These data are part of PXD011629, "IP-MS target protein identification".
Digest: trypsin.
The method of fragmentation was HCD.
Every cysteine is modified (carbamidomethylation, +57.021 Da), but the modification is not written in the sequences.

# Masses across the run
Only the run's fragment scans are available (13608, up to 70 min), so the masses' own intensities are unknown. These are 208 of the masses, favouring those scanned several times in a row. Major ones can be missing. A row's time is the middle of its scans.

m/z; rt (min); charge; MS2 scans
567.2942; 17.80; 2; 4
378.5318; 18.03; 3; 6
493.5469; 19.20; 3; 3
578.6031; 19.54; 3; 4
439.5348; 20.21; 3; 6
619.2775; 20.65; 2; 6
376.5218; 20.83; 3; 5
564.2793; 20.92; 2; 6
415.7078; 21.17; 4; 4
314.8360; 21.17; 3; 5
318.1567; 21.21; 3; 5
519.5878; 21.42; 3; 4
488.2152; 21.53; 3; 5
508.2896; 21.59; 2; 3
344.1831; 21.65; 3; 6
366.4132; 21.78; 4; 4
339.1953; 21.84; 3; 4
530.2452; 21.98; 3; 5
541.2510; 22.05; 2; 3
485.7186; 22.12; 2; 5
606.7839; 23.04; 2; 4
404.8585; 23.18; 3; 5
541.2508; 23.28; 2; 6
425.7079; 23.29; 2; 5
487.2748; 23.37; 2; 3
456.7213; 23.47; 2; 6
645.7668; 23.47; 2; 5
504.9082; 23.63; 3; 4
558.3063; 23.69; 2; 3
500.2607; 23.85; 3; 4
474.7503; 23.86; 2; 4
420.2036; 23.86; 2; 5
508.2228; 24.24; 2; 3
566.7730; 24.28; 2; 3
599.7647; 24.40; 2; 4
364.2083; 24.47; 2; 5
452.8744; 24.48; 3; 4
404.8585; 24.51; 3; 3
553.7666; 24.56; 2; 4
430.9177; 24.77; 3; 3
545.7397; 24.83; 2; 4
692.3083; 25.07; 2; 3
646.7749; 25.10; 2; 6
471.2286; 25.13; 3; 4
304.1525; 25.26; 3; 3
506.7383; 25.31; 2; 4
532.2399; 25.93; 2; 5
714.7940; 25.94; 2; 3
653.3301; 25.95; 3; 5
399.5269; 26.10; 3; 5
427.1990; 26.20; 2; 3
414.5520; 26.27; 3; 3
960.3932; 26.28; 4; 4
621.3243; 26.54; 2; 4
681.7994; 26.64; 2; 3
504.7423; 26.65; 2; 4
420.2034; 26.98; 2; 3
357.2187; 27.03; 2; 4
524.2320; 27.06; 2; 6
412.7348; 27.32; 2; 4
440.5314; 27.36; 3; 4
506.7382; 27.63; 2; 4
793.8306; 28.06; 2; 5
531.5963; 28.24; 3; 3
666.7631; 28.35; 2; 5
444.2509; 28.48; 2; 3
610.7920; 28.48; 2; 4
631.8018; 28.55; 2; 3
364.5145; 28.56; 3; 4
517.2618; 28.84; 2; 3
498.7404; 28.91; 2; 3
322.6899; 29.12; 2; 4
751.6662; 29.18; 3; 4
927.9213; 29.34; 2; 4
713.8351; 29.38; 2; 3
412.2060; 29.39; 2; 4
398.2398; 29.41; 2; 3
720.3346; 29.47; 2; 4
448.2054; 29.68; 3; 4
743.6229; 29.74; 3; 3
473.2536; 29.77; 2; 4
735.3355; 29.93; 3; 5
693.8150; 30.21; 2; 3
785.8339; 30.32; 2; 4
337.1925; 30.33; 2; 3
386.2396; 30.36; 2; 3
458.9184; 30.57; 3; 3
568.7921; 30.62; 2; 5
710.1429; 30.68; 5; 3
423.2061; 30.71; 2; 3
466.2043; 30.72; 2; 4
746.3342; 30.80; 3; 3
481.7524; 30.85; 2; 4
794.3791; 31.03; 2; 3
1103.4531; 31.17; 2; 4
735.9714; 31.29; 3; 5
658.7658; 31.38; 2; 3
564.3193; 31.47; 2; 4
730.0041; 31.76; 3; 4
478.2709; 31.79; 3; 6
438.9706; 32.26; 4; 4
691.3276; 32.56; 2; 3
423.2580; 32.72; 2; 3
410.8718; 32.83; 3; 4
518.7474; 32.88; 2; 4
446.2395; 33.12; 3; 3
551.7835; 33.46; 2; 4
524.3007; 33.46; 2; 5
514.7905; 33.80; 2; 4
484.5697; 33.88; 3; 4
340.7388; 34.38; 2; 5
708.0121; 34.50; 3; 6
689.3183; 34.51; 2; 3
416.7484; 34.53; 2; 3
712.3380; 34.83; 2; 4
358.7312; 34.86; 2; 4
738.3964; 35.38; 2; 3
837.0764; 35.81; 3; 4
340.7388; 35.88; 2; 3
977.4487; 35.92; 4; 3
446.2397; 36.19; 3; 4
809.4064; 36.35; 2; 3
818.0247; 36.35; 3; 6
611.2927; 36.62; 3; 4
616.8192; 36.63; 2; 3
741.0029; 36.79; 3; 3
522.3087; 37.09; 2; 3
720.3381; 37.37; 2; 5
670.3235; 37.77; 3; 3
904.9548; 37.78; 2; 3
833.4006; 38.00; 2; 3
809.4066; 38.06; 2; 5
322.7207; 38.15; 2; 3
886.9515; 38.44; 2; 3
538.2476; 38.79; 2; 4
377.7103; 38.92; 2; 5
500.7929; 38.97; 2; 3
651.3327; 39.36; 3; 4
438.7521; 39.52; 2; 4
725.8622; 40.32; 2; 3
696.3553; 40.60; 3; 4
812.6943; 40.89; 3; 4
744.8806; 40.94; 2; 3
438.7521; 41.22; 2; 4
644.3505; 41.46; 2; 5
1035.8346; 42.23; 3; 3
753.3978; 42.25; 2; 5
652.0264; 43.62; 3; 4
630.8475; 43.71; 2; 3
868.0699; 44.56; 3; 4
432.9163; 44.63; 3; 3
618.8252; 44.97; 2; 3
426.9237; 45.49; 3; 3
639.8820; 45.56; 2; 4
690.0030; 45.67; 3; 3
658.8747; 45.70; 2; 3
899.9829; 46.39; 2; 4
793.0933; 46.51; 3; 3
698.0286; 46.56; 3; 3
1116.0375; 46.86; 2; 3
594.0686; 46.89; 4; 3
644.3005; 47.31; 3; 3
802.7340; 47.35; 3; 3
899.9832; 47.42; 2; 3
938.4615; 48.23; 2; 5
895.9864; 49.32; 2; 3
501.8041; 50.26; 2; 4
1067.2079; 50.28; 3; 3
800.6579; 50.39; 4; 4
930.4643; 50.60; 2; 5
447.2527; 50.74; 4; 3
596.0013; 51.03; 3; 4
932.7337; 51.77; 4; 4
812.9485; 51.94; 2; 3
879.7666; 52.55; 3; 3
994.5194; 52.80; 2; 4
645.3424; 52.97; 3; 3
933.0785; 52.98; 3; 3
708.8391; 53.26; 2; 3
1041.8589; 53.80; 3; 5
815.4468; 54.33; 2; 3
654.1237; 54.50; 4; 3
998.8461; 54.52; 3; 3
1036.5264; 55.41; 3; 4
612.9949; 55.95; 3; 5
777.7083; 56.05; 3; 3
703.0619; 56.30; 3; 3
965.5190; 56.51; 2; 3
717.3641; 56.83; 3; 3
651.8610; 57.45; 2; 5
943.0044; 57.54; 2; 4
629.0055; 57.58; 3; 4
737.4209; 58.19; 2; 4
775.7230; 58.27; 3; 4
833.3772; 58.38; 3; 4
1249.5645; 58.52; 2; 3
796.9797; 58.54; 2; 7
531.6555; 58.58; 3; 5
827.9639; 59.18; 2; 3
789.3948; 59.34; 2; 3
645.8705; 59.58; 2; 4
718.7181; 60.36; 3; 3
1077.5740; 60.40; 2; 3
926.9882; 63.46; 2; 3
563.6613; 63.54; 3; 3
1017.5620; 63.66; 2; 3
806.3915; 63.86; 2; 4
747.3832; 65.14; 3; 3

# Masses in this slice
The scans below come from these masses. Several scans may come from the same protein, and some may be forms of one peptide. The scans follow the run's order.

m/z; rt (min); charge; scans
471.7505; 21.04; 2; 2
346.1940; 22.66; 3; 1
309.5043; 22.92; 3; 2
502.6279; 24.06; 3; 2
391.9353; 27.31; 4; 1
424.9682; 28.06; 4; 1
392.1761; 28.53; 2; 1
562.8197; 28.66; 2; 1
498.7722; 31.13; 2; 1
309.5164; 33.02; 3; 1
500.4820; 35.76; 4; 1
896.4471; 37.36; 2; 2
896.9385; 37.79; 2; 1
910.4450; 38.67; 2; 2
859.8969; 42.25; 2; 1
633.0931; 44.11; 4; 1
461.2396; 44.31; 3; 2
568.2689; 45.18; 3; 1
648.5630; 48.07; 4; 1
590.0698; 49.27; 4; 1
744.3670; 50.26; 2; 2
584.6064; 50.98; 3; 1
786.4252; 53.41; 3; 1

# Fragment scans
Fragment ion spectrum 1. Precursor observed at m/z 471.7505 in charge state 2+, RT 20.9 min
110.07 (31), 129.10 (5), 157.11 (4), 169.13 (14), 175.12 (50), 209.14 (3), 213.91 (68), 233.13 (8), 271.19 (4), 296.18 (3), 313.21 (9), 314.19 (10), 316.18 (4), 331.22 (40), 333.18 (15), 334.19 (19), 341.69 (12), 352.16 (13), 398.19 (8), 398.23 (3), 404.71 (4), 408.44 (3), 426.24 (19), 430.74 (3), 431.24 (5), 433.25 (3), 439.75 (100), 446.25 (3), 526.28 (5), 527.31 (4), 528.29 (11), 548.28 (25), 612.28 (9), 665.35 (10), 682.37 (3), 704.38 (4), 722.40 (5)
Interpretation: M[Oxidation]LHVDRR - 0.99
From: Cleavage and polyadenylation specificity factor subunit 1 (CPSF1, Q10570, Homo sapiens)
Ion assignments:
  175.12 y1
  331.22 y2
  446.25 y3
  682.37 y5
  341.69 y5^2
  398.23 y6^2
  398.19 b3
  612.28 b5
  157.11 y1-H2O
  313.21 y2-H2O
  314.19 y2-NH3
  527.31 y4-H2O
  528.29 y4-NH3
  665.35 y5-NH3
  333.18 y5-NH3^2
  334.19 b3-CH4SO
  433.25 b4-CH4SO
  548.28 b5-CH4SO
  704.38 b6-CH4SO
  233.13 a2
  439.75 parent-CH4SO^2
  352.16 int. HVD
  110.07 Imm-H

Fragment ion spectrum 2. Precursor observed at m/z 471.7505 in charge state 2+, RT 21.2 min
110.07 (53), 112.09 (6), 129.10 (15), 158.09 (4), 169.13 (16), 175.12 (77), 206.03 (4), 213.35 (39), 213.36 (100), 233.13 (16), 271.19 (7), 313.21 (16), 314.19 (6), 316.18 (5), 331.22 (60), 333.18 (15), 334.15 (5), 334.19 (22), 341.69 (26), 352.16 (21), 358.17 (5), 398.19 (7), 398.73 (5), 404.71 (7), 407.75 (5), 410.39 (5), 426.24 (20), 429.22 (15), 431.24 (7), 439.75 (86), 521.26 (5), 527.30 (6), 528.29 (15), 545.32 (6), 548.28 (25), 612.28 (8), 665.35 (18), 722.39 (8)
The same precursor as scan 1 and at about the same time. Recurring here: that scan's b3, b5, y1, y2 and y5^2.
Interpretation: M[Oxidation]LHVDRR - 0.99
From: Cleavage and polyadenylation specificity factor subunit 1 (CPSF1, Q10570, Homo sapiens)
Ion assignments:
  175.12 y1
  331.22 y2
  545.32 y4
  341.69 y5^2
  398.19 b3
  612.28 b5
  158.09 y1-NH3
  313.21 y2-H2O
  314.19 y2-NH3
  429.22 y3-NH3
  527.30 y4-H2O
  528.29 y4-NH3
  665.35 y5-NH3
  333.18 y5-NH3^2
  334.19 b3-CH4SO
  548.28 b5-CH4SO
  233.13 a2
  439.75 parent-CH4SO^2
  352.16 int. HVD
  110.07 Imm-H
  112.09 Imm-R-NH3

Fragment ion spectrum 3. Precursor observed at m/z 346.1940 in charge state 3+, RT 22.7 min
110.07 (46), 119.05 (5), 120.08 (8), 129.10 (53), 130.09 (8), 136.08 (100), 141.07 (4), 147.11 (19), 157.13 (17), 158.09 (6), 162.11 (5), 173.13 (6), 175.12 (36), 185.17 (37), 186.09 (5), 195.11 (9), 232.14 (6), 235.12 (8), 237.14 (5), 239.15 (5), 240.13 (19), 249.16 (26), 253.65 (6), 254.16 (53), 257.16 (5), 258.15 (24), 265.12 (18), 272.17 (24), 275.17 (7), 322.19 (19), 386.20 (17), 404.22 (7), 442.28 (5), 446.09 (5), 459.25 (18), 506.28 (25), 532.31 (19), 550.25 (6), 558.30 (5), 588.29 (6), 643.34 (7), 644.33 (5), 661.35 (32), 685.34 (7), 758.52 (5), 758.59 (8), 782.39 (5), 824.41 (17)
Interpretation: VLYEKEQK - 0.99
From: Cleavage and polyadenylation specificity factor subunit 1 (CPSF1, Q10570, Homo sapiens)
Ion assignments:
  147.11 y1
  275.17 y2
  404.22 y3
  532.31 y4
  661.35 y5
  824.41 y6
  129.10 y1-H2O
  130.09 y1-NH3
  257.16 y2-H2O
  258.15 y2-NH3
  386.20 y3-H2O
  643.34 y5-H2O
  644.33 y5-NH3
  185.17 a2
  550.25 int. YEKE
  136.08 Imm-Y

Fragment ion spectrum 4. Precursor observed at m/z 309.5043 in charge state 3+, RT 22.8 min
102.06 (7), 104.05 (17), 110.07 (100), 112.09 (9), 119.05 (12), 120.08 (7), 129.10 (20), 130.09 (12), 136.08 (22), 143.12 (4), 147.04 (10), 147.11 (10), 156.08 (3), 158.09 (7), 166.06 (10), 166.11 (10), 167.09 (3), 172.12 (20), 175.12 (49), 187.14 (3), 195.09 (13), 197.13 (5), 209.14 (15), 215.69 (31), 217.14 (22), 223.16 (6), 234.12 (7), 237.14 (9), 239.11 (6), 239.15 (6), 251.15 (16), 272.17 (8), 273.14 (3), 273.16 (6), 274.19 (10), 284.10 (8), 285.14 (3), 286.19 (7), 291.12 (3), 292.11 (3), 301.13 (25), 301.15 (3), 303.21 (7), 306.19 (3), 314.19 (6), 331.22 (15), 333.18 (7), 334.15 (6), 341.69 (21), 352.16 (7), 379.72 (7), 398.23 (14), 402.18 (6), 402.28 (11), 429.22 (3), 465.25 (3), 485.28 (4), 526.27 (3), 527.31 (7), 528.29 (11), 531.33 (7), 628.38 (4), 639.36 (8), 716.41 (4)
Against scan 1, the neutral mass is about 16.00 Da lighter. Recurring here: that scan's y1, y2, y5^2 and y6^2.
Interpretation: MLHVDRR - 0.98
From: Cleavage and polyadenylation specificity factor subunit 1 (CPSF1, Q10570, Homo sapiens)
Ion assignments:
  175.12 y1
  331.22 y2
  166.11 y2^2
  273.16 y4^2
  341.69 y5^2
  398.23 y6^2
  158.09 y1-NH3
  314.19 y2-NH3
  429.22 y3-NH3
  527.31 y4-H2O
  528.29 y4-NH3
  333.18 y5-NH3^2
  217.14 a2
  209.14 int. HV-CO
  223.16 int. LH-CO
  237.14 int. HV
  251.15 int. LH
  352.16 int. HVD
  465.25 int. LHVD
  104.05 Imm-M
  110.07 Imm-H
  112.09 Imm-R-NH3

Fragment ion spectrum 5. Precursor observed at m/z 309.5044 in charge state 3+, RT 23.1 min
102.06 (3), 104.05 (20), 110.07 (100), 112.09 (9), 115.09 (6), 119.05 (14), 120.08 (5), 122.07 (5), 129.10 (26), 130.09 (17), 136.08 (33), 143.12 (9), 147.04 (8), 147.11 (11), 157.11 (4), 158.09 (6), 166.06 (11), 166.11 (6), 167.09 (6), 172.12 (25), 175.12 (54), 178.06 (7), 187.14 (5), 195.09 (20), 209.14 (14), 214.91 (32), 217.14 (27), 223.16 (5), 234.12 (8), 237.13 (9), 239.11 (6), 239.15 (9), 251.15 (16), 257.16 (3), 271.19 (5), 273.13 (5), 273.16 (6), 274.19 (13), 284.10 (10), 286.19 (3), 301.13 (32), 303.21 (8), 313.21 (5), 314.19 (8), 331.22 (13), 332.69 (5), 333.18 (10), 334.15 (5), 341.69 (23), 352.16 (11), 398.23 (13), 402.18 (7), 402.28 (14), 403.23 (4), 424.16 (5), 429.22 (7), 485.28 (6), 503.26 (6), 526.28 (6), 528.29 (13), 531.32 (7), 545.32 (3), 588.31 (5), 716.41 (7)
Same precursor as scan 4 and at about the same time. Shared peaks include scan 4's y1, y2, y2^2, y4^2, y5^2 and y6^2.
Interpretation: MLHVDRR - 0.99
From: Cleavage and polyadenylation specificity factor subunit 1 (CPSF1, Q10570, Homo sapiens)
Ion assignments:
  175.12 y1
  331.22 y2
  166.11 y2^2
  545.32 y4
  273.16 y4^2
  341.69 y5^2
  398.23 y6^2
  157.11 y1-H2O
  158.09 y1-NH3
  313.21 y2-H2O
  314.19 y2-NH3
  429.22 y3-NH3
  528.29 y4-NH3
  332.69 y5-H2O^2
  333.18 y5-NH3^2
  217.14 a2
  352.16 int. HVD
  104.05 Imm-M
  110.07 Imm-H
  112.09 Imm-R-NH3

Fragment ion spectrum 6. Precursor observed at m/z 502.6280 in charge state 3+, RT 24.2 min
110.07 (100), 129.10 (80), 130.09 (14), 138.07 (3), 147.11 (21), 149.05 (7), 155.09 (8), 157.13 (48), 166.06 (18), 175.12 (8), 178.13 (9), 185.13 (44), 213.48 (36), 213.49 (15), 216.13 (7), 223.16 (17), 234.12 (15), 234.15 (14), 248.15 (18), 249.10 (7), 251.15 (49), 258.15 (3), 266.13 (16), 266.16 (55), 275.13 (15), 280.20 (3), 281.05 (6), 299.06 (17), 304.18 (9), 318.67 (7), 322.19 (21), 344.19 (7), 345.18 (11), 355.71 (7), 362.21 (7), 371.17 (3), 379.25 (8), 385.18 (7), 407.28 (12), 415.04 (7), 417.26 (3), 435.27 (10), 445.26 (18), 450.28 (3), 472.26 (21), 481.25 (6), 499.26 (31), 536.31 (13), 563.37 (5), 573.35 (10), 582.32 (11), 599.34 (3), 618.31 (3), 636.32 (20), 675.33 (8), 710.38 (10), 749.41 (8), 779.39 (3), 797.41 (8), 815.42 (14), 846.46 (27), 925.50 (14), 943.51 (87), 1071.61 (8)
Interpretation: LALHKPPLHHQSK - 0.98
From: Cleavage and polyadenylation specificity factor subunit 1 (CPSF1, Q10570, Homo sapiens)
Ion assignments:
  147.11 y1
  234.15 y2
  362.21 y3
  499.26 y4
  636.32 y5
  318.67 y5^2
  749.41 y6
  846.46 y7
  943.51 y8
  472.26 y8^2
  1071.61 y9
  536.31 y9^2
  185.13 b2
  435.27 b4
  563.37 b5
  129.10 y1-H2O
  130.09 y1-NH3
  216.13 y2-H2O
  344.19 y3-H2O
  345.18 y3-NH3
  481.25 y4-H2O
  618.31 y5-H2O
  925.50 y8-H2O
  280.20 b3-H2O
  417.26 b4-H2O
  157.13 a2
  407.28 a4
  223.16 int. LH-CO
  251.15 int. LH
  266.13 int. HQ
  266.16 int. HK
  275.13 int. HH
  322.19 int. ALH
  379.25 int. LHK
  445.26 int. PPLH
  450.28 int. ALHK
  582.32 int. PPLHH
  710.38 int. PPLHHQ
  110.07 Imm-H

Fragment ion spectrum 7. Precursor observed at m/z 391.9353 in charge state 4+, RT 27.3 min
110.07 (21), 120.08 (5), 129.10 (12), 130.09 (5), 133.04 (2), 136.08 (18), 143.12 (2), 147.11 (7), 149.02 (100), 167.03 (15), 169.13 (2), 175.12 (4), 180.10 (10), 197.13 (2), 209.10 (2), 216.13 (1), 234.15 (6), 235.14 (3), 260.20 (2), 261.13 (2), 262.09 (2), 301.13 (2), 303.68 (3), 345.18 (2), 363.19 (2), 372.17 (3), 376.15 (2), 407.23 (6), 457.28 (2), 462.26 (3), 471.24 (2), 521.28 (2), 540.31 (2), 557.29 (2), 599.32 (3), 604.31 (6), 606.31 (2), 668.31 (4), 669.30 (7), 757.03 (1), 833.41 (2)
Interpretation: CTAHYVAYHVESK - 0.99
From: Cleavage and polyadenylation specificity factor subunit 1 (CPSF1, Q10570, Homo sapiens)
Ion assignments:
  147.11 y1
  234.15 y2
  363.19 y3
  462.26 y4
  599.32 y5
  833.41 y7
  262.09 b2
  129.10 y1-H2O
  130.09 y1-NH3
  216.13 y2-H2O
  345.18 y3-H2O
  133.04 a1
  372.17 int. AHY
  471.24 int. AHYV
  110.07 Imm-H
  136.08 Imm-Y

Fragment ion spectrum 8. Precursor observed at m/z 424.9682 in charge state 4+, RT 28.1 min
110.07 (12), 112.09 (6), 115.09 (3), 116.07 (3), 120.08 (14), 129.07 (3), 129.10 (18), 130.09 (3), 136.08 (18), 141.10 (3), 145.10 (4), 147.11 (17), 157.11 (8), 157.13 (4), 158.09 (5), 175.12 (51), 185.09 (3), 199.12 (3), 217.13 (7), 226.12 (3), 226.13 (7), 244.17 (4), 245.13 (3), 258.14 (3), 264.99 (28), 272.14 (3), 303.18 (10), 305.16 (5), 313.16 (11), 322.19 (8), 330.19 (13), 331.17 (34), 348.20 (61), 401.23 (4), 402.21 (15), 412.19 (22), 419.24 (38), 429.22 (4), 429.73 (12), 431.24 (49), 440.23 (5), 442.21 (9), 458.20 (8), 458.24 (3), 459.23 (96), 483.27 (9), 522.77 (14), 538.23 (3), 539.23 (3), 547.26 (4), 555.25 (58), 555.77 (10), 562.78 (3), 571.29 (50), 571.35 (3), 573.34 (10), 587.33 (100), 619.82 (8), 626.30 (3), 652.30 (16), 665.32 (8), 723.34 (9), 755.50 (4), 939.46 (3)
Interpretation: RSSQPPADRDPAPFR - 0.99
From: Cleavage and polyadenylation specificity factor subunit 1 (CPSF1, Q10570, Homo sapiens)
Ion assignments:
  175.12 y1
  322.19 y2
  419.24 y3
  587.33 y5
  429.73 y7^2
  522.77 y9^2
  571.29 y10^2
  619.82 y11^2
  331.17 b3
  459.23 b4
  555.77 b10^2
  157.11 y1-H2O
  158.09 y1-NH3
  305.16 y2-NH3
  401.23 y3-H2O
  402.21 y3-NH3
  562.78 y10-NH3^2
  226.13 b2-H2O
  313.16 b3-H2O
  442.21 b4-NH3
  547.26 b10-NH3^2
  303.18 a3
  431.24 a4
  217.13 int. PF-CO
  226.12 int. QP
  245.13 int. PF
  272.14 int. DR
  440.23 int. PADR
  458.20 int. ADRD
  555.25 int. PADRD
  652.30 int. PPADRD
  112.09 Imm-R-NH3
  120.08 Imm-F

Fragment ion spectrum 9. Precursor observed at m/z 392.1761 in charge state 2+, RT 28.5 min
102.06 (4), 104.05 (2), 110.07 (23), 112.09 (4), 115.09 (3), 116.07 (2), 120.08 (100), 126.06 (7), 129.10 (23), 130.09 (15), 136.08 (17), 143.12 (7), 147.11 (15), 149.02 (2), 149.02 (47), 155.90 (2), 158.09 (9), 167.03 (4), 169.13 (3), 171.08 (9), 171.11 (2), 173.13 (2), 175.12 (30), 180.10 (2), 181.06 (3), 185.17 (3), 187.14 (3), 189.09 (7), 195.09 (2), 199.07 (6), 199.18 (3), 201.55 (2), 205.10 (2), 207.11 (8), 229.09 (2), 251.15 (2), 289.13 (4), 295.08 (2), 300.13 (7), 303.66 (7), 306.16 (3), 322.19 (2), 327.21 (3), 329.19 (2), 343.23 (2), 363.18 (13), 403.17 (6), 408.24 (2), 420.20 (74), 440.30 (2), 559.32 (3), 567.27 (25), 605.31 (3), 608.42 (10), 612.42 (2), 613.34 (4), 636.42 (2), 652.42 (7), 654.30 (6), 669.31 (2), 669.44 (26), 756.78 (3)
Interpretation: ESFGGMR - 0.99
From: Cleavage and polyadenylation specificity factor subunit 1 (CPSF1, Q10570, Homo sapiens)
Ion assignments:
  175.12 y1
  306.16 y2
  363.18 y3
  420.20 y4
  567.27 y5
  654.30 y6
  158.09 y1-NH3
  289.13 y2-NH3
  403.17 y4-NH3
  199.07 b2-H2O
  102.06 a1
  189.09 a2
  205.10 int. FG
  104.05 Imm-M
  112.09 Imm-R-NH3
  120.08 Imm-F

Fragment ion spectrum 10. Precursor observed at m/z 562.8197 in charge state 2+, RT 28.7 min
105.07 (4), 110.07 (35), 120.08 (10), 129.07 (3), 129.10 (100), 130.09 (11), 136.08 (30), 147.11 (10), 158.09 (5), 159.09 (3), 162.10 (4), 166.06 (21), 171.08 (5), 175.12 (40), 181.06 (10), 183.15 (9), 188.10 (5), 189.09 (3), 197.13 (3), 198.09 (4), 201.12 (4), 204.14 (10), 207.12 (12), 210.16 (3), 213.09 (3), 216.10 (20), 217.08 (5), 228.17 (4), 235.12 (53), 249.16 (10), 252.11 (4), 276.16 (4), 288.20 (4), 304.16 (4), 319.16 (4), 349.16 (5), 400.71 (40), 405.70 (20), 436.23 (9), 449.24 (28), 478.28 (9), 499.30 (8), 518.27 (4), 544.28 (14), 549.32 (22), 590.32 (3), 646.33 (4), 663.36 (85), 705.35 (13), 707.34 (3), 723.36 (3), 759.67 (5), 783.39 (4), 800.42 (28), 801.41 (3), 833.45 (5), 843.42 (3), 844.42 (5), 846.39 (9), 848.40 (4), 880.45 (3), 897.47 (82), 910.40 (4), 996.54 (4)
Interpretation: KVPHNINFR - 0.99
From: Cleavage and polyadenylation specificity factor subunit 1 (CPSF1, Q10570, Homo sapiens)
Ion assignments:
  175.12 y1
  436.23 y3
  549.32 y4
  663.36 y5
  800.42 y6
  400.71 y6^2
  897.47 y7
  449.24 y7^2
  996.54 y8
  228.17 b2
  158.09 y1-NH3
  646.33 y5-NH3
  783.39 y6-NH3
  880.45 y7-NH3
  210.16 b2-H2O
  197.13 int. VP
  207.12 int. PH-CO
  235.12 int. PH
  252.11 int. HN
  349.16 int. PHN
  723.36 int. PHNINF
  110.07 Imm-H
  120.08 Imm-F

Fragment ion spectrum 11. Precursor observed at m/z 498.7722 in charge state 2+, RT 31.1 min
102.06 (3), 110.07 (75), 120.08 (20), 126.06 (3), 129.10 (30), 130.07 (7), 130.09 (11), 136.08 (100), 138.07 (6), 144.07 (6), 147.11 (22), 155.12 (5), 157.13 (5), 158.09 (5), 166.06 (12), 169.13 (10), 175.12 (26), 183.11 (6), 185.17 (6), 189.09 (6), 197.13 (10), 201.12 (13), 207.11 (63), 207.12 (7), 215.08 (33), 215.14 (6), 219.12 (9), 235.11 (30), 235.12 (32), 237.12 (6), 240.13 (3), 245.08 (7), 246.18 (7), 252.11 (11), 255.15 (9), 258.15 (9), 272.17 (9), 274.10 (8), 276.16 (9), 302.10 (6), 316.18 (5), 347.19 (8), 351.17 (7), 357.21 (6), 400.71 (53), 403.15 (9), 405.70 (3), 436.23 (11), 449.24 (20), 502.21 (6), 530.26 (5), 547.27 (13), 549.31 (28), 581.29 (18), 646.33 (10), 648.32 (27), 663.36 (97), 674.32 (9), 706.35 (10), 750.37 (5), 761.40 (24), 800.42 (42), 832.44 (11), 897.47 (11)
Compared with scan 10, this peptide measures about 128.10 Da lighter. Recurring here: scan 10's y1, y3, y4, y5, y6, y6^2, y7 and y7^2.
Interpretation: VPHNINFR - 0.99
From: Cleavage and polyadenylation specificity factor subunit 1 (CPSF1, Q10570, Homo sapiens)
Ion assignments:
  175.12 y1
  436.23 y3
  549.31 y4
  663.36 y5
  800.42 y6
  400.71 y6^2
  897.47 y7
  449.24 y7^2
  197.13 b2
  158.09 y1-NH3
  646.33 y5-NH3
  316.18 b3-H2O
  169.13 a2
  110.07 Imm-H
  120.08 Imm-F
Probable co-eluting peptide: YALTGDEVK [z=2] - y1 147.11, b2 235.11, y2 246.18, y5 547.27, y6 648.32, y7 761.40, y8 832.44

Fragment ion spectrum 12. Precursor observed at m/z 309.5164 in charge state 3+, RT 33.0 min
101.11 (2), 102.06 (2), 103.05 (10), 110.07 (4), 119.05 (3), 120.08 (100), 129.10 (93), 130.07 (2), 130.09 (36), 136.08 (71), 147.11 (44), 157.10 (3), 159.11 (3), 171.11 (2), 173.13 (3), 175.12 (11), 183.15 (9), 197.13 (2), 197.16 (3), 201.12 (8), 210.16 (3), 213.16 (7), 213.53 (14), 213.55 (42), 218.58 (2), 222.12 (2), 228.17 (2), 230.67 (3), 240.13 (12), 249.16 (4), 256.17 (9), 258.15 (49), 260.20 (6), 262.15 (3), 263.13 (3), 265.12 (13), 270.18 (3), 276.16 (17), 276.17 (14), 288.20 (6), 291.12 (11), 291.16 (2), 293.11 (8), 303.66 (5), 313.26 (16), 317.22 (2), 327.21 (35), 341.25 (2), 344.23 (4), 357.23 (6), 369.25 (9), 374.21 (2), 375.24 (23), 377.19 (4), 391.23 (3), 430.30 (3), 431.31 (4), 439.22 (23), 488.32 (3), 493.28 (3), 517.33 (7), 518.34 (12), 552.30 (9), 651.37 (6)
Interpretation: FKVLYEK - 0.98
From: Cleavage and polyadenylation specificity factor subunit 1 (CPSF1, Q10570, Homo sapiens)
Ion assignments:
  147.11 y1
  276.16 y2
  439.22 y3
  552.30 y4
  651.37 y5
  276.17 b2
  375.24 b3
  488.32 b4
  129.10 y1-H2O
  130.09 y1-NH3
  258.15 y2-H2O
  130.07 y2-NH3^2
  357.23 b3-H2O
  213.16 int. VL
  228.17 int. KV
  265.12 int. YE-CO
  293.11 int. YE
  341.25 int. KVL
  101.11 Imm-K
  102.06 Imm-E
  120.08 Imm-F
  136.08 Imm-Y

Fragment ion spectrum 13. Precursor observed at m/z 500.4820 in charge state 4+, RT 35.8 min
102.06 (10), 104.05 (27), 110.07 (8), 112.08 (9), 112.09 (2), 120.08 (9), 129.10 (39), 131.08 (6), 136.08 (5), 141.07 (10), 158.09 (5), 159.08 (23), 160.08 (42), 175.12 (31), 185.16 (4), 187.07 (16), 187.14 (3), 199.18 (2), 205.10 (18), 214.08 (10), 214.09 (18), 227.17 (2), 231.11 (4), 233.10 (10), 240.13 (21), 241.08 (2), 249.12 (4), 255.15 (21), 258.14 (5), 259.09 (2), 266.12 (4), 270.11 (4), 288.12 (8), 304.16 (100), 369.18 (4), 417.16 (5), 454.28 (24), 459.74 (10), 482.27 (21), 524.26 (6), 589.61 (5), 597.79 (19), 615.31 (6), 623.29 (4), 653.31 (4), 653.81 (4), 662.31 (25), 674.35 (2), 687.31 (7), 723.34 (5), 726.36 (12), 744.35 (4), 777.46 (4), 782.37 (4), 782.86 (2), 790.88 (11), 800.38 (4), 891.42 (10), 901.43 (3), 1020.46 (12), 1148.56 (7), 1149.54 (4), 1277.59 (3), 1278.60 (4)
Interpretation: MTGEEKEFETIERDER - 0.99
From: Cleavage and polyadenylation specificity factor subunit 1 (CPSF1, Q10570, Homo sapiens)
Ion assignments:
  175.12 y1
  304.16 y2
  459.74 y7^2
  524.26 y8^2
  597.79 y9^2
  662.31 y10^2
  726.36 y11^2
  790.88 y12^2
  589.61 y14^3
  623.29 y15^3
  233.10 b2
  158.09 y1-NH3
  687.31 y5-NH3
  800.38 y6-NH3
  901.43 y7-NH3
  653.31 y10-H2O^2
  782.37 y12-NH3^2
  205.10 a2
  131.08 int. TG-CO
  141.07 int. TG-H2O
  159.08 int. TG
  187.07 int. GE
  240.13 int. EK-H2O
  241.08 int. EE-H2O
  258.14 int. EK
  259.09 int. EE
  270.11 int. TGE-H2O
  288.12 int. TGE
  417.16 int. TGEE
  102.06 Imm-E
  104.05 Imm-M
  112.09 Imm-R-NH3
  120.08 Imm-F
  653.81 y10-H2O^2 M+1

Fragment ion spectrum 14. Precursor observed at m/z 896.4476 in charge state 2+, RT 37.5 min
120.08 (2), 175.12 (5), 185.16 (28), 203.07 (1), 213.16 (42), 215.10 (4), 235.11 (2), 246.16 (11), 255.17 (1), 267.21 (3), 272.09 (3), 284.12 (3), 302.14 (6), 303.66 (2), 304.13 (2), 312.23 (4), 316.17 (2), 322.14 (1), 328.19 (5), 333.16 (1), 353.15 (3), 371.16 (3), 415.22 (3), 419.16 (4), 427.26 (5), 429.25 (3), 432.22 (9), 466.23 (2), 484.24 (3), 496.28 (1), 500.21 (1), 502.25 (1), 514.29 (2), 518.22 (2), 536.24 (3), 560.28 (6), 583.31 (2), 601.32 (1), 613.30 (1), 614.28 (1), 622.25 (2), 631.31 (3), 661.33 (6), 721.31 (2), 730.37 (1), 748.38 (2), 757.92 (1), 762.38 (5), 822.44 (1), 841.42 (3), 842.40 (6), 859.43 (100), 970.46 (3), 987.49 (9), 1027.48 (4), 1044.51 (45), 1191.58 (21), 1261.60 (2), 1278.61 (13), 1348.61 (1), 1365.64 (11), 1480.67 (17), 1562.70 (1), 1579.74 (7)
Interpretation: VLVDSSFGQPTTQGEAR - 0.99
From: Cleavage and polyadenylation specificity factor subunit 1 (CPSF1, Q10570, Homo sapiens)
Ion assignments:
  175.12 y1
  246.16 y2
  432.22 y4
  560.28 y5
  661.33 y6
  762.38 y7
  859.43 y8
  987.49 y9
  1044.51 y10
  1191.58 y11
  1278.61 y12
  1365.64 y13
  1480.67 y14
  1579.74 y15
  213.16 b2
  312.23 b3
  427.26 b4
  514.29 b5
  601.32 b6
  748.38 b7
  841.42 y8-H2O
  842.40 y8-NH3
  970.46 y9-NH3
  1027.48 y10-NH3
  1348.61 y13-NH3
  1562.70 y15-NH3
  496.28 b5-H2O
  583.31 b6-H2O
  730.37 b7-H2O
  185.16 a2
  203.07 int. DS
  215.10 int. VD
  235.11 int. SF
  284.12 int. VDS-H2O
  302.14 int. VDS
  304.13 int. SSF-H2O
  322.14 int. SSF
  328.19 int. LVD
  333.16 int. FGQ
  415.22 int. LVDS
  614.28 int. PTTQGE
  120.08 Imm-F

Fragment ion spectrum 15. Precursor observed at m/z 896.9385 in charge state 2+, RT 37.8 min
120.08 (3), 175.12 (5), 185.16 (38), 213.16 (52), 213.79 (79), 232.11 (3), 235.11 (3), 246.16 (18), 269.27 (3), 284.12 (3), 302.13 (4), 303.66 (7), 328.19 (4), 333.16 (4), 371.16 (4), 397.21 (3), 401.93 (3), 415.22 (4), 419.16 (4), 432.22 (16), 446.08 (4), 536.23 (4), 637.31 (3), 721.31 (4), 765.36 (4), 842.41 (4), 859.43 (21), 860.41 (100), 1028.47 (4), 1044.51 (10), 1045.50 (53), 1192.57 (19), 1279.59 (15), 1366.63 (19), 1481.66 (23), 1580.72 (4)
Relative to scan 14, this peptide measures about 0.98 Da heavier. Recurring here: that scan's b2, y1, y2 and y4. Moved by the same mass: scan 14's y8 to 860.41, y10 to 1045.50, y11 to 1192.57, y12 to 1279.59, y13 to 1366.63.
Interpretation: VLVDSSFGQPTTQ[Deamidated]GEAR - 0.90
From: Cleavage and polyadenylation specificity factor subunit 1 (CPSF1, Q10570, Homo sapiens)
Ion assignments:
  175.12 y1
  246.16 y2
  432.22 y4
  860.41 y8
  1045.50 y10
  1192.57 y11
  1279.59 y12
  1366.63 y13
  1481.66 y14
  1580.72 y15
  213.16 b2
  842.41 y8-H2O
  1028.47 y10-NH3
  185.16 a2
  235.11 int. SF
  284.12 int. VDS-H2O
  302.13 int. VDS
  328.19 int. LVD
  333.16 int. FGQ
  415.22 int. LVDS
  120.08 Imm-F

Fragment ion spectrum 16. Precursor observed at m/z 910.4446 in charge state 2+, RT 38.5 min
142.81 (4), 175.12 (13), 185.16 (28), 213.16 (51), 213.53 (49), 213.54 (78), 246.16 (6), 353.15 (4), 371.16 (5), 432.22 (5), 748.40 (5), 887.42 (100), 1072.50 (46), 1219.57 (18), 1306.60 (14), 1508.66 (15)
Interpretation: VLVDSSFGQPT[Formyl]TQGEAR - 0.45; alternatively VLVDSSFGQPTT[Formyl]QGEAR - 0.45
From: Cleavage and polyadenylation specificity factor subunit 1 (CPSF1, Q10570, Homo sapiens)
Ion assignments under the best match:
  175.12 y1
  246.16 y2
  432.22 y4
  887.42 y8
  1072.50 y10
  1219.57 y11
  1306.60 y12
  1508.66 y14
  213.16 b2
  185.16 a2

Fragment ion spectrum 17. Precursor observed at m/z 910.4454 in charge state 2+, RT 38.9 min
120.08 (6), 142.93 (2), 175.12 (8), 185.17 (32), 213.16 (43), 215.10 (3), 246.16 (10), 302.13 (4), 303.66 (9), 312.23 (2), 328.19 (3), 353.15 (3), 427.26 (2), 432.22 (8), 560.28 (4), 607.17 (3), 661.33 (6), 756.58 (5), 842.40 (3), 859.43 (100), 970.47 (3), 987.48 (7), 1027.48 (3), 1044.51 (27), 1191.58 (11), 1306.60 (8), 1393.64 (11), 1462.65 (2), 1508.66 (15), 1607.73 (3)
Relative to scan 14, the neutral mass is about 28.00 Da heavier. Recurring here: that scan's y2, y4, y5, y6, y8, y9, y10 and y11. Shifted by that mass: that scan's y12 to 1306.60, y13 to 1393.64, y14 to 1508.66, y15 to 1607.73.
Interpretation: VLVDSS[Formyl]FGQPTTQGEAR - 0.85
From: Cleavage and polyadenylation specificity factor subunit 1 (CPSF1, Q10570, Homo sapiens)
Ion assignments:
  175.12 y1
  246.16 y2
  432.22 y4
  560.28 y5
  661.33 y6
  859.43 y8
  987.48 y9
  1044.51 y10
  1191.58 y11
  1306.60 y12
  1393.64 y13
  1508.66 y14
  1607.73 y15
  213.16 b2
  312.23 b3
  427.26 b4
  842.40 y8-NH3
  970.47 y9-NH3
  1027.48 y10-NH3
  185.17 a2
  215.10 int. VD
  302.13 int. VDS
  328.19 int. LVD
  120.08 Imm-F

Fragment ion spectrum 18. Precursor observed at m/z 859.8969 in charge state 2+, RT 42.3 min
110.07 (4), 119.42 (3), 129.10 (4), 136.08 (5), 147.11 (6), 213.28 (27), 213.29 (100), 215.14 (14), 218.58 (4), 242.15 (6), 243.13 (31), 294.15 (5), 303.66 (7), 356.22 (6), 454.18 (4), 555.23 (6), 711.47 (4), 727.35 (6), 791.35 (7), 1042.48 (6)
Interpretation: IELQEWEHVTCM[Oxidation]K - 0.99
From: Cleavage and polyadenylation specificity factor subunit 1 (CPSF1, Q10570, Homo sapiens)
Ion assignments:
  147.11 y1
  294.15 y2
  454.18 y3
  555.23 y4
  791.35 y6
  243.13 b2
  356.22 b3
  129.10 y1-H2O
  727.35 y6-CH4SO
  1042.48 y8-CH4SO
  215.14 a2
  110.07 Imm-H

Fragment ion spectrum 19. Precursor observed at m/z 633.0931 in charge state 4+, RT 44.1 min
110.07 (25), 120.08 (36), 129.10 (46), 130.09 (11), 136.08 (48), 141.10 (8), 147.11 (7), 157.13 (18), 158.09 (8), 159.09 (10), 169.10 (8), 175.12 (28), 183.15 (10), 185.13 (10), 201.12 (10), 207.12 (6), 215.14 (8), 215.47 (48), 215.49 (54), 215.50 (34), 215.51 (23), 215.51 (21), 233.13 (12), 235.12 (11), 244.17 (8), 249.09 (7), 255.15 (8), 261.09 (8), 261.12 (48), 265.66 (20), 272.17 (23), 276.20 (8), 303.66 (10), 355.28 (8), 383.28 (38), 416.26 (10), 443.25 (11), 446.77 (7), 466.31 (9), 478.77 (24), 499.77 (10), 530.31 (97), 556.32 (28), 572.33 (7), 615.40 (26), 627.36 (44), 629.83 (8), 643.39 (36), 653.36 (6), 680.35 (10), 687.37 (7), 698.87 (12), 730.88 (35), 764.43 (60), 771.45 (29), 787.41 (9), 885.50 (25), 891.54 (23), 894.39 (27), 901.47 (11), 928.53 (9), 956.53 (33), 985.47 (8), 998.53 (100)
Interpretation: RLLM[Oxidation]LQNALTTM[Oxidation]LPHHAGLNPR - 0.99
From: Cleavage and polyadenylation specificity factor subunit 1 (CPSF1, Q10570, Homo sapiens)
Ion assignments:
  175.12 y1
  272.17 y2
  556.32 y5
  627.36 y6
  901.47 y8
  998.53 y9
  499.77 y9^2
  629.83 y11^2
  680.35 y12^2
  730.88 y13^2
  787.41 y14^2
  383.28 b3
  530.31 b4
  265.66 b4^2
  643.39 b5
  771.45 b6
  885.50 b7
  443.25 b7^2
  956.53 b8
  478.77 b8^2
  158.09 y1-NH3
  255.15 y2-NH3
  698.87 y13-CH4SO^2
  466.31 b4-CH4SO
  355.28 a3
  615.40 a5
  928.53 a8
  157.13 int. AL-CO
  185.13 int. AL
  207.12 int. PH-CO
  215.14 int. LT
  235.12 int. PH
  249.09 int. TM[Oxidation]
  110.07 Imm-H

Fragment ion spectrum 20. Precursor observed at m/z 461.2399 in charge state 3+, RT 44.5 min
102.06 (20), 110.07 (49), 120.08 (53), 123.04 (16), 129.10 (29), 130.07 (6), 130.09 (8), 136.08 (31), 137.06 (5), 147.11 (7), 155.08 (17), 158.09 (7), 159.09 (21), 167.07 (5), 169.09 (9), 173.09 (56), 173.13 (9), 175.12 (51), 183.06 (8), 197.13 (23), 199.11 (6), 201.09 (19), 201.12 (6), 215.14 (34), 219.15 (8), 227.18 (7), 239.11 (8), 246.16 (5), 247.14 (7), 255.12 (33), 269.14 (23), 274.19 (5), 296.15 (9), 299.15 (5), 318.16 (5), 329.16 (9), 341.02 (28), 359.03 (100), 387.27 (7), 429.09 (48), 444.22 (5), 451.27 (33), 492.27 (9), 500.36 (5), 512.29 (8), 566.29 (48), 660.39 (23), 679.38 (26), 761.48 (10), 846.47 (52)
Interpretation: AEPTHWCLLVR - 0.99
From: Cleavage and polyadenylation specificity factor subunit 1 (CPSF1, Q10570, Homo sapiens)
Ion assignments:
  175.12 y1
  274.19 y2
  387.27 y3
  500.36 y4
  660.39 y5
  846.47 y6
  492.27 y7^2
  201.09 b2
  158.09 y1-NH3
  173.09 a2
  102.06 Imm-E
  110.07 Imm-H
  159.09 Imm-W

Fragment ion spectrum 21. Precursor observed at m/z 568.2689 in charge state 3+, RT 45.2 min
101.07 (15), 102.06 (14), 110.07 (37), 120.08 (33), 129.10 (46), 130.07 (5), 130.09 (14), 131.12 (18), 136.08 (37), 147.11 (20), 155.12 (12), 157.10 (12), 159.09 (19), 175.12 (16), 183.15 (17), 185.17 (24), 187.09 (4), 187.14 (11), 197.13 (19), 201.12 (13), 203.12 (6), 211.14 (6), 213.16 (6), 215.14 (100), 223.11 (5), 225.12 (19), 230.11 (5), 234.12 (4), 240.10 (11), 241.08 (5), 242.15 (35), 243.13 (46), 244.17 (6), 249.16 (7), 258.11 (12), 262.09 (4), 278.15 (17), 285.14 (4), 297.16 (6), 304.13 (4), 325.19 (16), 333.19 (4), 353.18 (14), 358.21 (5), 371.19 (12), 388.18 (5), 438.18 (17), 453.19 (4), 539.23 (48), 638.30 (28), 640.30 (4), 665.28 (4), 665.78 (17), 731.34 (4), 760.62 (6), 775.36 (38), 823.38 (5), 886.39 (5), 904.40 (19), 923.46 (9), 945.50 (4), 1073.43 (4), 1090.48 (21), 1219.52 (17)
Relative to scan 18, the neutral mass is about 15.99 Da lighter. Recurring here: that scan's b2 and y1. Moved by the same mass: that scan's y2 to 278.15, y3 to 438.18, y4 to 539.23, y6 to 775.36.
Interpretation: IELQEWEHVTCMK - 0.98
From: Cleavage and polyadenylation specificity factor subunit 1 (CPSF1, Q10570, Homo sapiens)
Ion assignments:
  147.11 y1
  278.15 y2
  438.18 y3
  539.23 y4
  638.30 y5
  775.36 y6
  388.18 y6^2
  904.40 y7
  1090.48 y8
  1219.52 y9
  243.13 b2
  129.10 y1-H2O
  130.09 y1-NH3
  886.39 y7-H2O
  665.78 y10-NH3^2
  225.12 b2-H2O
  215.14 a2
  201.12 int. VT
  230.11 int. QE-CO
  240.10 int. QE-H2O
  242.15 int. LQ
  258.11 int. QE
  262.09 int. TC
  353.18 int. ELQ-H2O
  371.19 int. ELQ
  453.19 int. WEH
  101.07 Imm-Q
  102.06 Imm-E
  110.07 Imm-H
  159.09 Imm-W

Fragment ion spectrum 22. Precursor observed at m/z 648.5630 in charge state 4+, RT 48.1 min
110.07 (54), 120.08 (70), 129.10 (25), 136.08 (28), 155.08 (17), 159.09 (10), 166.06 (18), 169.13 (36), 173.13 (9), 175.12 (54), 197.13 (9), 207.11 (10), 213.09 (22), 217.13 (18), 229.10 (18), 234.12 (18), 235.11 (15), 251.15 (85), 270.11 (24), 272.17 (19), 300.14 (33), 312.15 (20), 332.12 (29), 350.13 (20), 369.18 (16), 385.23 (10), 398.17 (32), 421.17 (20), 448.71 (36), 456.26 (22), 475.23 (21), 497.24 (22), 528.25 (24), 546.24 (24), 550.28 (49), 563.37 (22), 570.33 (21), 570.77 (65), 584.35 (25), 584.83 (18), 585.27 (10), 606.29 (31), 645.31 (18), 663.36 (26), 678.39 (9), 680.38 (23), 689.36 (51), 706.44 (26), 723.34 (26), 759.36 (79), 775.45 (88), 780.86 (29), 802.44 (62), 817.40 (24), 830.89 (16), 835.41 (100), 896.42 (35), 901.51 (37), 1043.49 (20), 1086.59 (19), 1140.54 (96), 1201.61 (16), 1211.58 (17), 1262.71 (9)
Interpretation: LHPMAIDGPVDSFAPFHNVNCPR - 0.99
From: Cleavage and polyadenylation specificity factor subunit 1 (CPSF1, Q10570, Homo sapiens)
Ion assignments:
  175.12 y1
  272.17 y2
  546.24 y4
  645.31 y5
  759.36 y6
  896.42 y7
  448.71 y7^2
  1043.49 y8
  1140.54 y9
  570.77 y9^2
  1211.58 y10
  606.29 y10^2
  723.34 y12^2
  780.86 y13^2
  251.15 b2
  550.28 b5
  663.36 b6
  835.41 b8
  817.40 b8-H2O
  155.08 int. GP
  169.13 int. PV-CO
  197.13 int. PV
  207.11 int. SF-CO
  229.10 int. PM
  235.11 int. SF
  270.11 int. DGP
  300.14 int. PMA
  312.15 int. PVD
  332.12 int. DSF-H2O
  350.13 int. DSF
  369.18 int. DGPV
  421.17 int. DSFA
  528.25 int. PMAID
  585.27 int. PMAIDG
  110.07 Imm-H
  120.08 Imm-F
Probable co-eluting peptide: RGIEKPPFELPDFIKR [z=3] - b4 456.26, y4 563.37, b5 584.35, y5 678.39, y6 775.45

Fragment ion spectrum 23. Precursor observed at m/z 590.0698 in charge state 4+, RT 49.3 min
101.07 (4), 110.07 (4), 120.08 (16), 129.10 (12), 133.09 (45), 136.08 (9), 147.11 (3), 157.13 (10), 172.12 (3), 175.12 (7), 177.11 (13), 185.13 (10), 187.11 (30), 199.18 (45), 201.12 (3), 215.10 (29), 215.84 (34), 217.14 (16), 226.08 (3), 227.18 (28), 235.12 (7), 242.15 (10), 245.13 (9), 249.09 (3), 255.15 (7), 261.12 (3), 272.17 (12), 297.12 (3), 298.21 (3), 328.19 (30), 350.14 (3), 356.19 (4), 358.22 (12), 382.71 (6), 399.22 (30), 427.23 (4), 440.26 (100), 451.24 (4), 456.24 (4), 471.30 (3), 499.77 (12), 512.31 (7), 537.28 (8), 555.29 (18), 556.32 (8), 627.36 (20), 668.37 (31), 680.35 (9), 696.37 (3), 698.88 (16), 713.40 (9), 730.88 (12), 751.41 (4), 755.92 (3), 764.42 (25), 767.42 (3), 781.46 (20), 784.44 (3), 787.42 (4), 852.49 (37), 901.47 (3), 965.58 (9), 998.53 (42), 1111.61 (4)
Compared with scan 19, the neutral mass is about 172.09 Da lighter. Shared peaks include that scan's y5, y6, y8, y9, y9^2, y12^2, y13^2 and y14^2. Shifted by that mass: that scan's b4 to 358.22 (b3 here), b5 to 471.30 (b4 here), b7 to 713.40 (b6 here), b8 to 784.44 (b7 here).
Interpretation: LLMLQNALTTM[Oxidation]LPHHAGLNPR - 0.99
From: Cleavage and polyadenylation specificity factor subunit 1 (CPSF1, Q10570, Homo sapiens)
Ion assignments:
  175.12 y1
  272.17 y2
  556.32 y5
  627.36 y6
  764.42 y7
  382.71 y7^2
  901.47 y8
  451.24 y8^2
  998.53 y9
  499.77 y9^2
  1111.61 y10
  680.35 y12^2
  730.88 y13^2
  787.42 y14^2
  227.18 b2
  358.22 b3
  471.30 b4
  713.40 b6
  784.44 b7
  255.15 y2-NH3
  698.88 y13-CH4SO^2
  696.37 b6-NH3
  767.42 b7-NH3
  199.18 a2
  242.15 int. AGL
  350.14 int. TTM[Oxidation]
  356.19 int. LQN
  427.23 int. LQNA
  101.07 Imm-Q
  110.07 Imm-H

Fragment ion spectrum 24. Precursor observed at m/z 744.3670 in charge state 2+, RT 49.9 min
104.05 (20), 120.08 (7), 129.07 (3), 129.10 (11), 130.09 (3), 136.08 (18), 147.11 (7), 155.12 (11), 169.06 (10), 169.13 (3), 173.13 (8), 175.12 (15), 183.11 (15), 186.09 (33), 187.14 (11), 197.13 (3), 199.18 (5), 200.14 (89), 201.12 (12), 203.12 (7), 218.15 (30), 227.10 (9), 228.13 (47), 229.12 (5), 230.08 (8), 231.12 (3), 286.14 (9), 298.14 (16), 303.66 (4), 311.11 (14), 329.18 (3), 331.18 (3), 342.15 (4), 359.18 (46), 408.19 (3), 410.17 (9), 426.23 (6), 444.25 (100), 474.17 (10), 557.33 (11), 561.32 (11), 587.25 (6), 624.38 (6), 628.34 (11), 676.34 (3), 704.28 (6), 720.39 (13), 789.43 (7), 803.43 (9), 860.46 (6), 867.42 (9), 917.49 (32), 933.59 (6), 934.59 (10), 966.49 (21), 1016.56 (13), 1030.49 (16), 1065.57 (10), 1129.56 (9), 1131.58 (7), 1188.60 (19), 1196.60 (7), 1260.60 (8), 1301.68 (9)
Interpretation: NLMVYM[Oxidation]YLPEAK - 0.99
From: Cleavage and polyadenylation specificity factor subunit 1 (CPSF1, Q10570, Homo sapiens)
Ion assignments:
  147.11 y1
  218.15 y2
  444.25 y4
  557.33 y5
  720.39 y6
  867.42 y7
  1030.49 y8
  1129.56 y9
  1260.60 y10
  228.13 b2
  359.18 b3
  129.10 y1-H2O
  130.09 y1-NH3
  201.12 y2-NH3
  329.18 y3-H2O
  426.23 y4-H2O
  803.43 y7-CH4SO
  966.49 y8-CH4SO
  1065.57 y9-CH4SO
  1196.60 y10-CH4SO
  342.15 b3-NH3
  200.14 a2
  331.18 a3
  203.12 int. MV-CO
  227.10 int. PE
  231.12 int. MV
  298.14 int. PEA
  311.11 int. YM[Oxidation]
  410.17 int. VYM[Oxidation]
  474.17 int. YM[Oxidation]Y
  587.25 int. YM[Oxidation]YL
  104.05 Imm-M
  136.08 Imm-Y

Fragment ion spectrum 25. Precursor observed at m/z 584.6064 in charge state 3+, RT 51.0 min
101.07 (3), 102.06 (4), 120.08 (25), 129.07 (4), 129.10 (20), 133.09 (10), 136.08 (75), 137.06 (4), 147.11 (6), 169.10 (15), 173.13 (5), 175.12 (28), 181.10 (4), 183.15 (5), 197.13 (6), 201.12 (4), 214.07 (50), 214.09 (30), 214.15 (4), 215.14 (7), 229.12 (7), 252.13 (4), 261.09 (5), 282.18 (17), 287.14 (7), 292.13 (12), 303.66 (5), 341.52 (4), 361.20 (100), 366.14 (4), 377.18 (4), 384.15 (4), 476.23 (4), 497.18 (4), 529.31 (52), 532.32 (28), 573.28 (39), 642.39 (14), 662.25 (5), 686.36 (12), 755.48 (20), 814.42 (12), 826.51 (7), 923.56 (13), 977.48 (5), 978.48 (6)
Interpretation: ENGTMEIYQLPDWR - 0.99
From: Cleavage and polyadenylation specificity factor subunit 1 (CPSF1, Q10570, Homo sapiens)
Ion assignments:
  175.12 y1
  361.20 y2
  476.23 y3
  573.28 y4
  287.14 y4^2
  686.36 y5
  814.42 y6
  977.48 y7
  662.25 b6
  384.15 b4-H2O
  102.06 a1
  261.09 int. ME
  292.13 int. YQ
  101.07 Imm-Q
  136.08 Imm-Y
  978.48 y7 M+1

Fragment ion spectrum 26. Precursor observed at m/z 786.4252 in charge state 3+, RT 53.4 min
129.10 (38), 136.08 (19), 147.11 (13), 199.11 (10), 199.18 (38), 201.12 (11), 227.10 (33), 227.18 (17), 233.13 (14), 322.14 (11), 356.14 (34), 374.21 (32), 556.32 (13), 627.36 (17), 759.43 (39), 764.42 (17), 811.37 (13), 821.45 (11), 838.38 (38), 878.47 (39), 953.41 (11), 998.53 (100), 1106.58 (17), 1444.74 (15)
Same neutral mass as scan 23, at another charge, but 4 min later. A modification may sit on another residue here, which would move the fragments between the two sites. The peaks in common include that scan's b2, y5, y6, y7 and y9.
Interpretation: LLM[Oxidation]LQNALTTMLPHHAGLNPR - 0.90
From: Cleavage and polyadenylation specificity factor subunit 1 (CPSF1, Q10570, Homo sapiens)
Ion assignments:
  556.32 y5
  627.36 y6
  764.42 y7
  998.53 y9
  1444.74 y13
  227.18 b2
  374.21 b3
  199.18 a2

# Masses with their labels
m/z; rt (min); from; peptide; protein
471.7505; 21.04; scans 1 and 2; M[Oxidation]LHVDRR; CPSF1
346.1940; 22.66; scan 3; VLYEKEQK; CPSF1
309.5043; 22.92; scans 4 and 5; MLHVDRR; CPSF1
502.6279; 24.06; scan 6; LALHKPPLHHQSK; CPSF1
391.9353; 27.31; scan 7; CTAHYVAYHVESK; CPSF1
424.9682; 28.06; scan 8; RSSQPPADRDPAPFR; CPSF1
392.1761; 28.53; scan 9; ESFGGMR; CPSF1
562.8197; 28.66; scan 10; KVPHNINFR; CPSF1
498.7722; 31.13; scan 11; VPHNINFR; CPSF1
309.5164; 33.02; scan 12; FKVLYEK; CPSF1
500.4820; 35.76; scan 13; MTGEEKEFETIERDER; CPSF1
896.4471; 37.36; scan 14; VLVDSSFGQPTTQGEAR; CPSF1
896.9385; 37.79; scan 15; VLVDSSFGQPTTQ[Deamidated]GEAR; CPSF1
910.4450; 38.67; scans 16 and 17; VLVDSS[Formyl]FGQPTTQGEAR; CPSF1
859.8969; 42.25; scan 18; IELQEWEHVTCM[Oxidation]K; CPSF1
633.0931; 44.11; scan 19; RLLM[Oxidation]LQNALTTM[Oxidation]LPHHAGLNPR; CPSF1
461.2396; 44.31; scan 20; AEPTHWCLLVR; CPSF1
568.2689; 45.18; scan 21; IELQEWEHVTCMK; CPSF1
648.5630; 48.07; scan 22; LHPMAIDGPVDSFAPFHNVNCPR; CPSF1
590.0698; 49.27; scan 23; LLMLQNALTTM[Oxidation]LPHHAGLNPR; CPSF1
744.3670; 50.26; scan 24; NLMVYM[Oxidation]YLPEAK; CPSF1
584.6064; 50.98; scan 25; ENGTMEIYQLPDWR; CPSF1
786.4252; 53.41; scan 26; LLM[Oxidation]LQNALTTMLPHHAGLNPR; CPSF1

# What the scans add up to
- Scans 1, 2, 3, 4, 5, 6, 7, 8, 9, 10, 11, 12, 13, 14, 15, 16, 17, 18, 19, 20, 21, 22, 23, 24, 25 and 26: 18 peptides of Cleavage and polyadenylation specificity factor subunit 1 (CPSF1, Q10570, Homo sapiens). These scans cover residues 682-694, 764-803, 817-833, 894-902, 963-985, 1020-1032, 1050-1065, 1092-1104, 1160-1169, 1277-1295, 1358-1379 and 1383-1389 of its 1443 residues.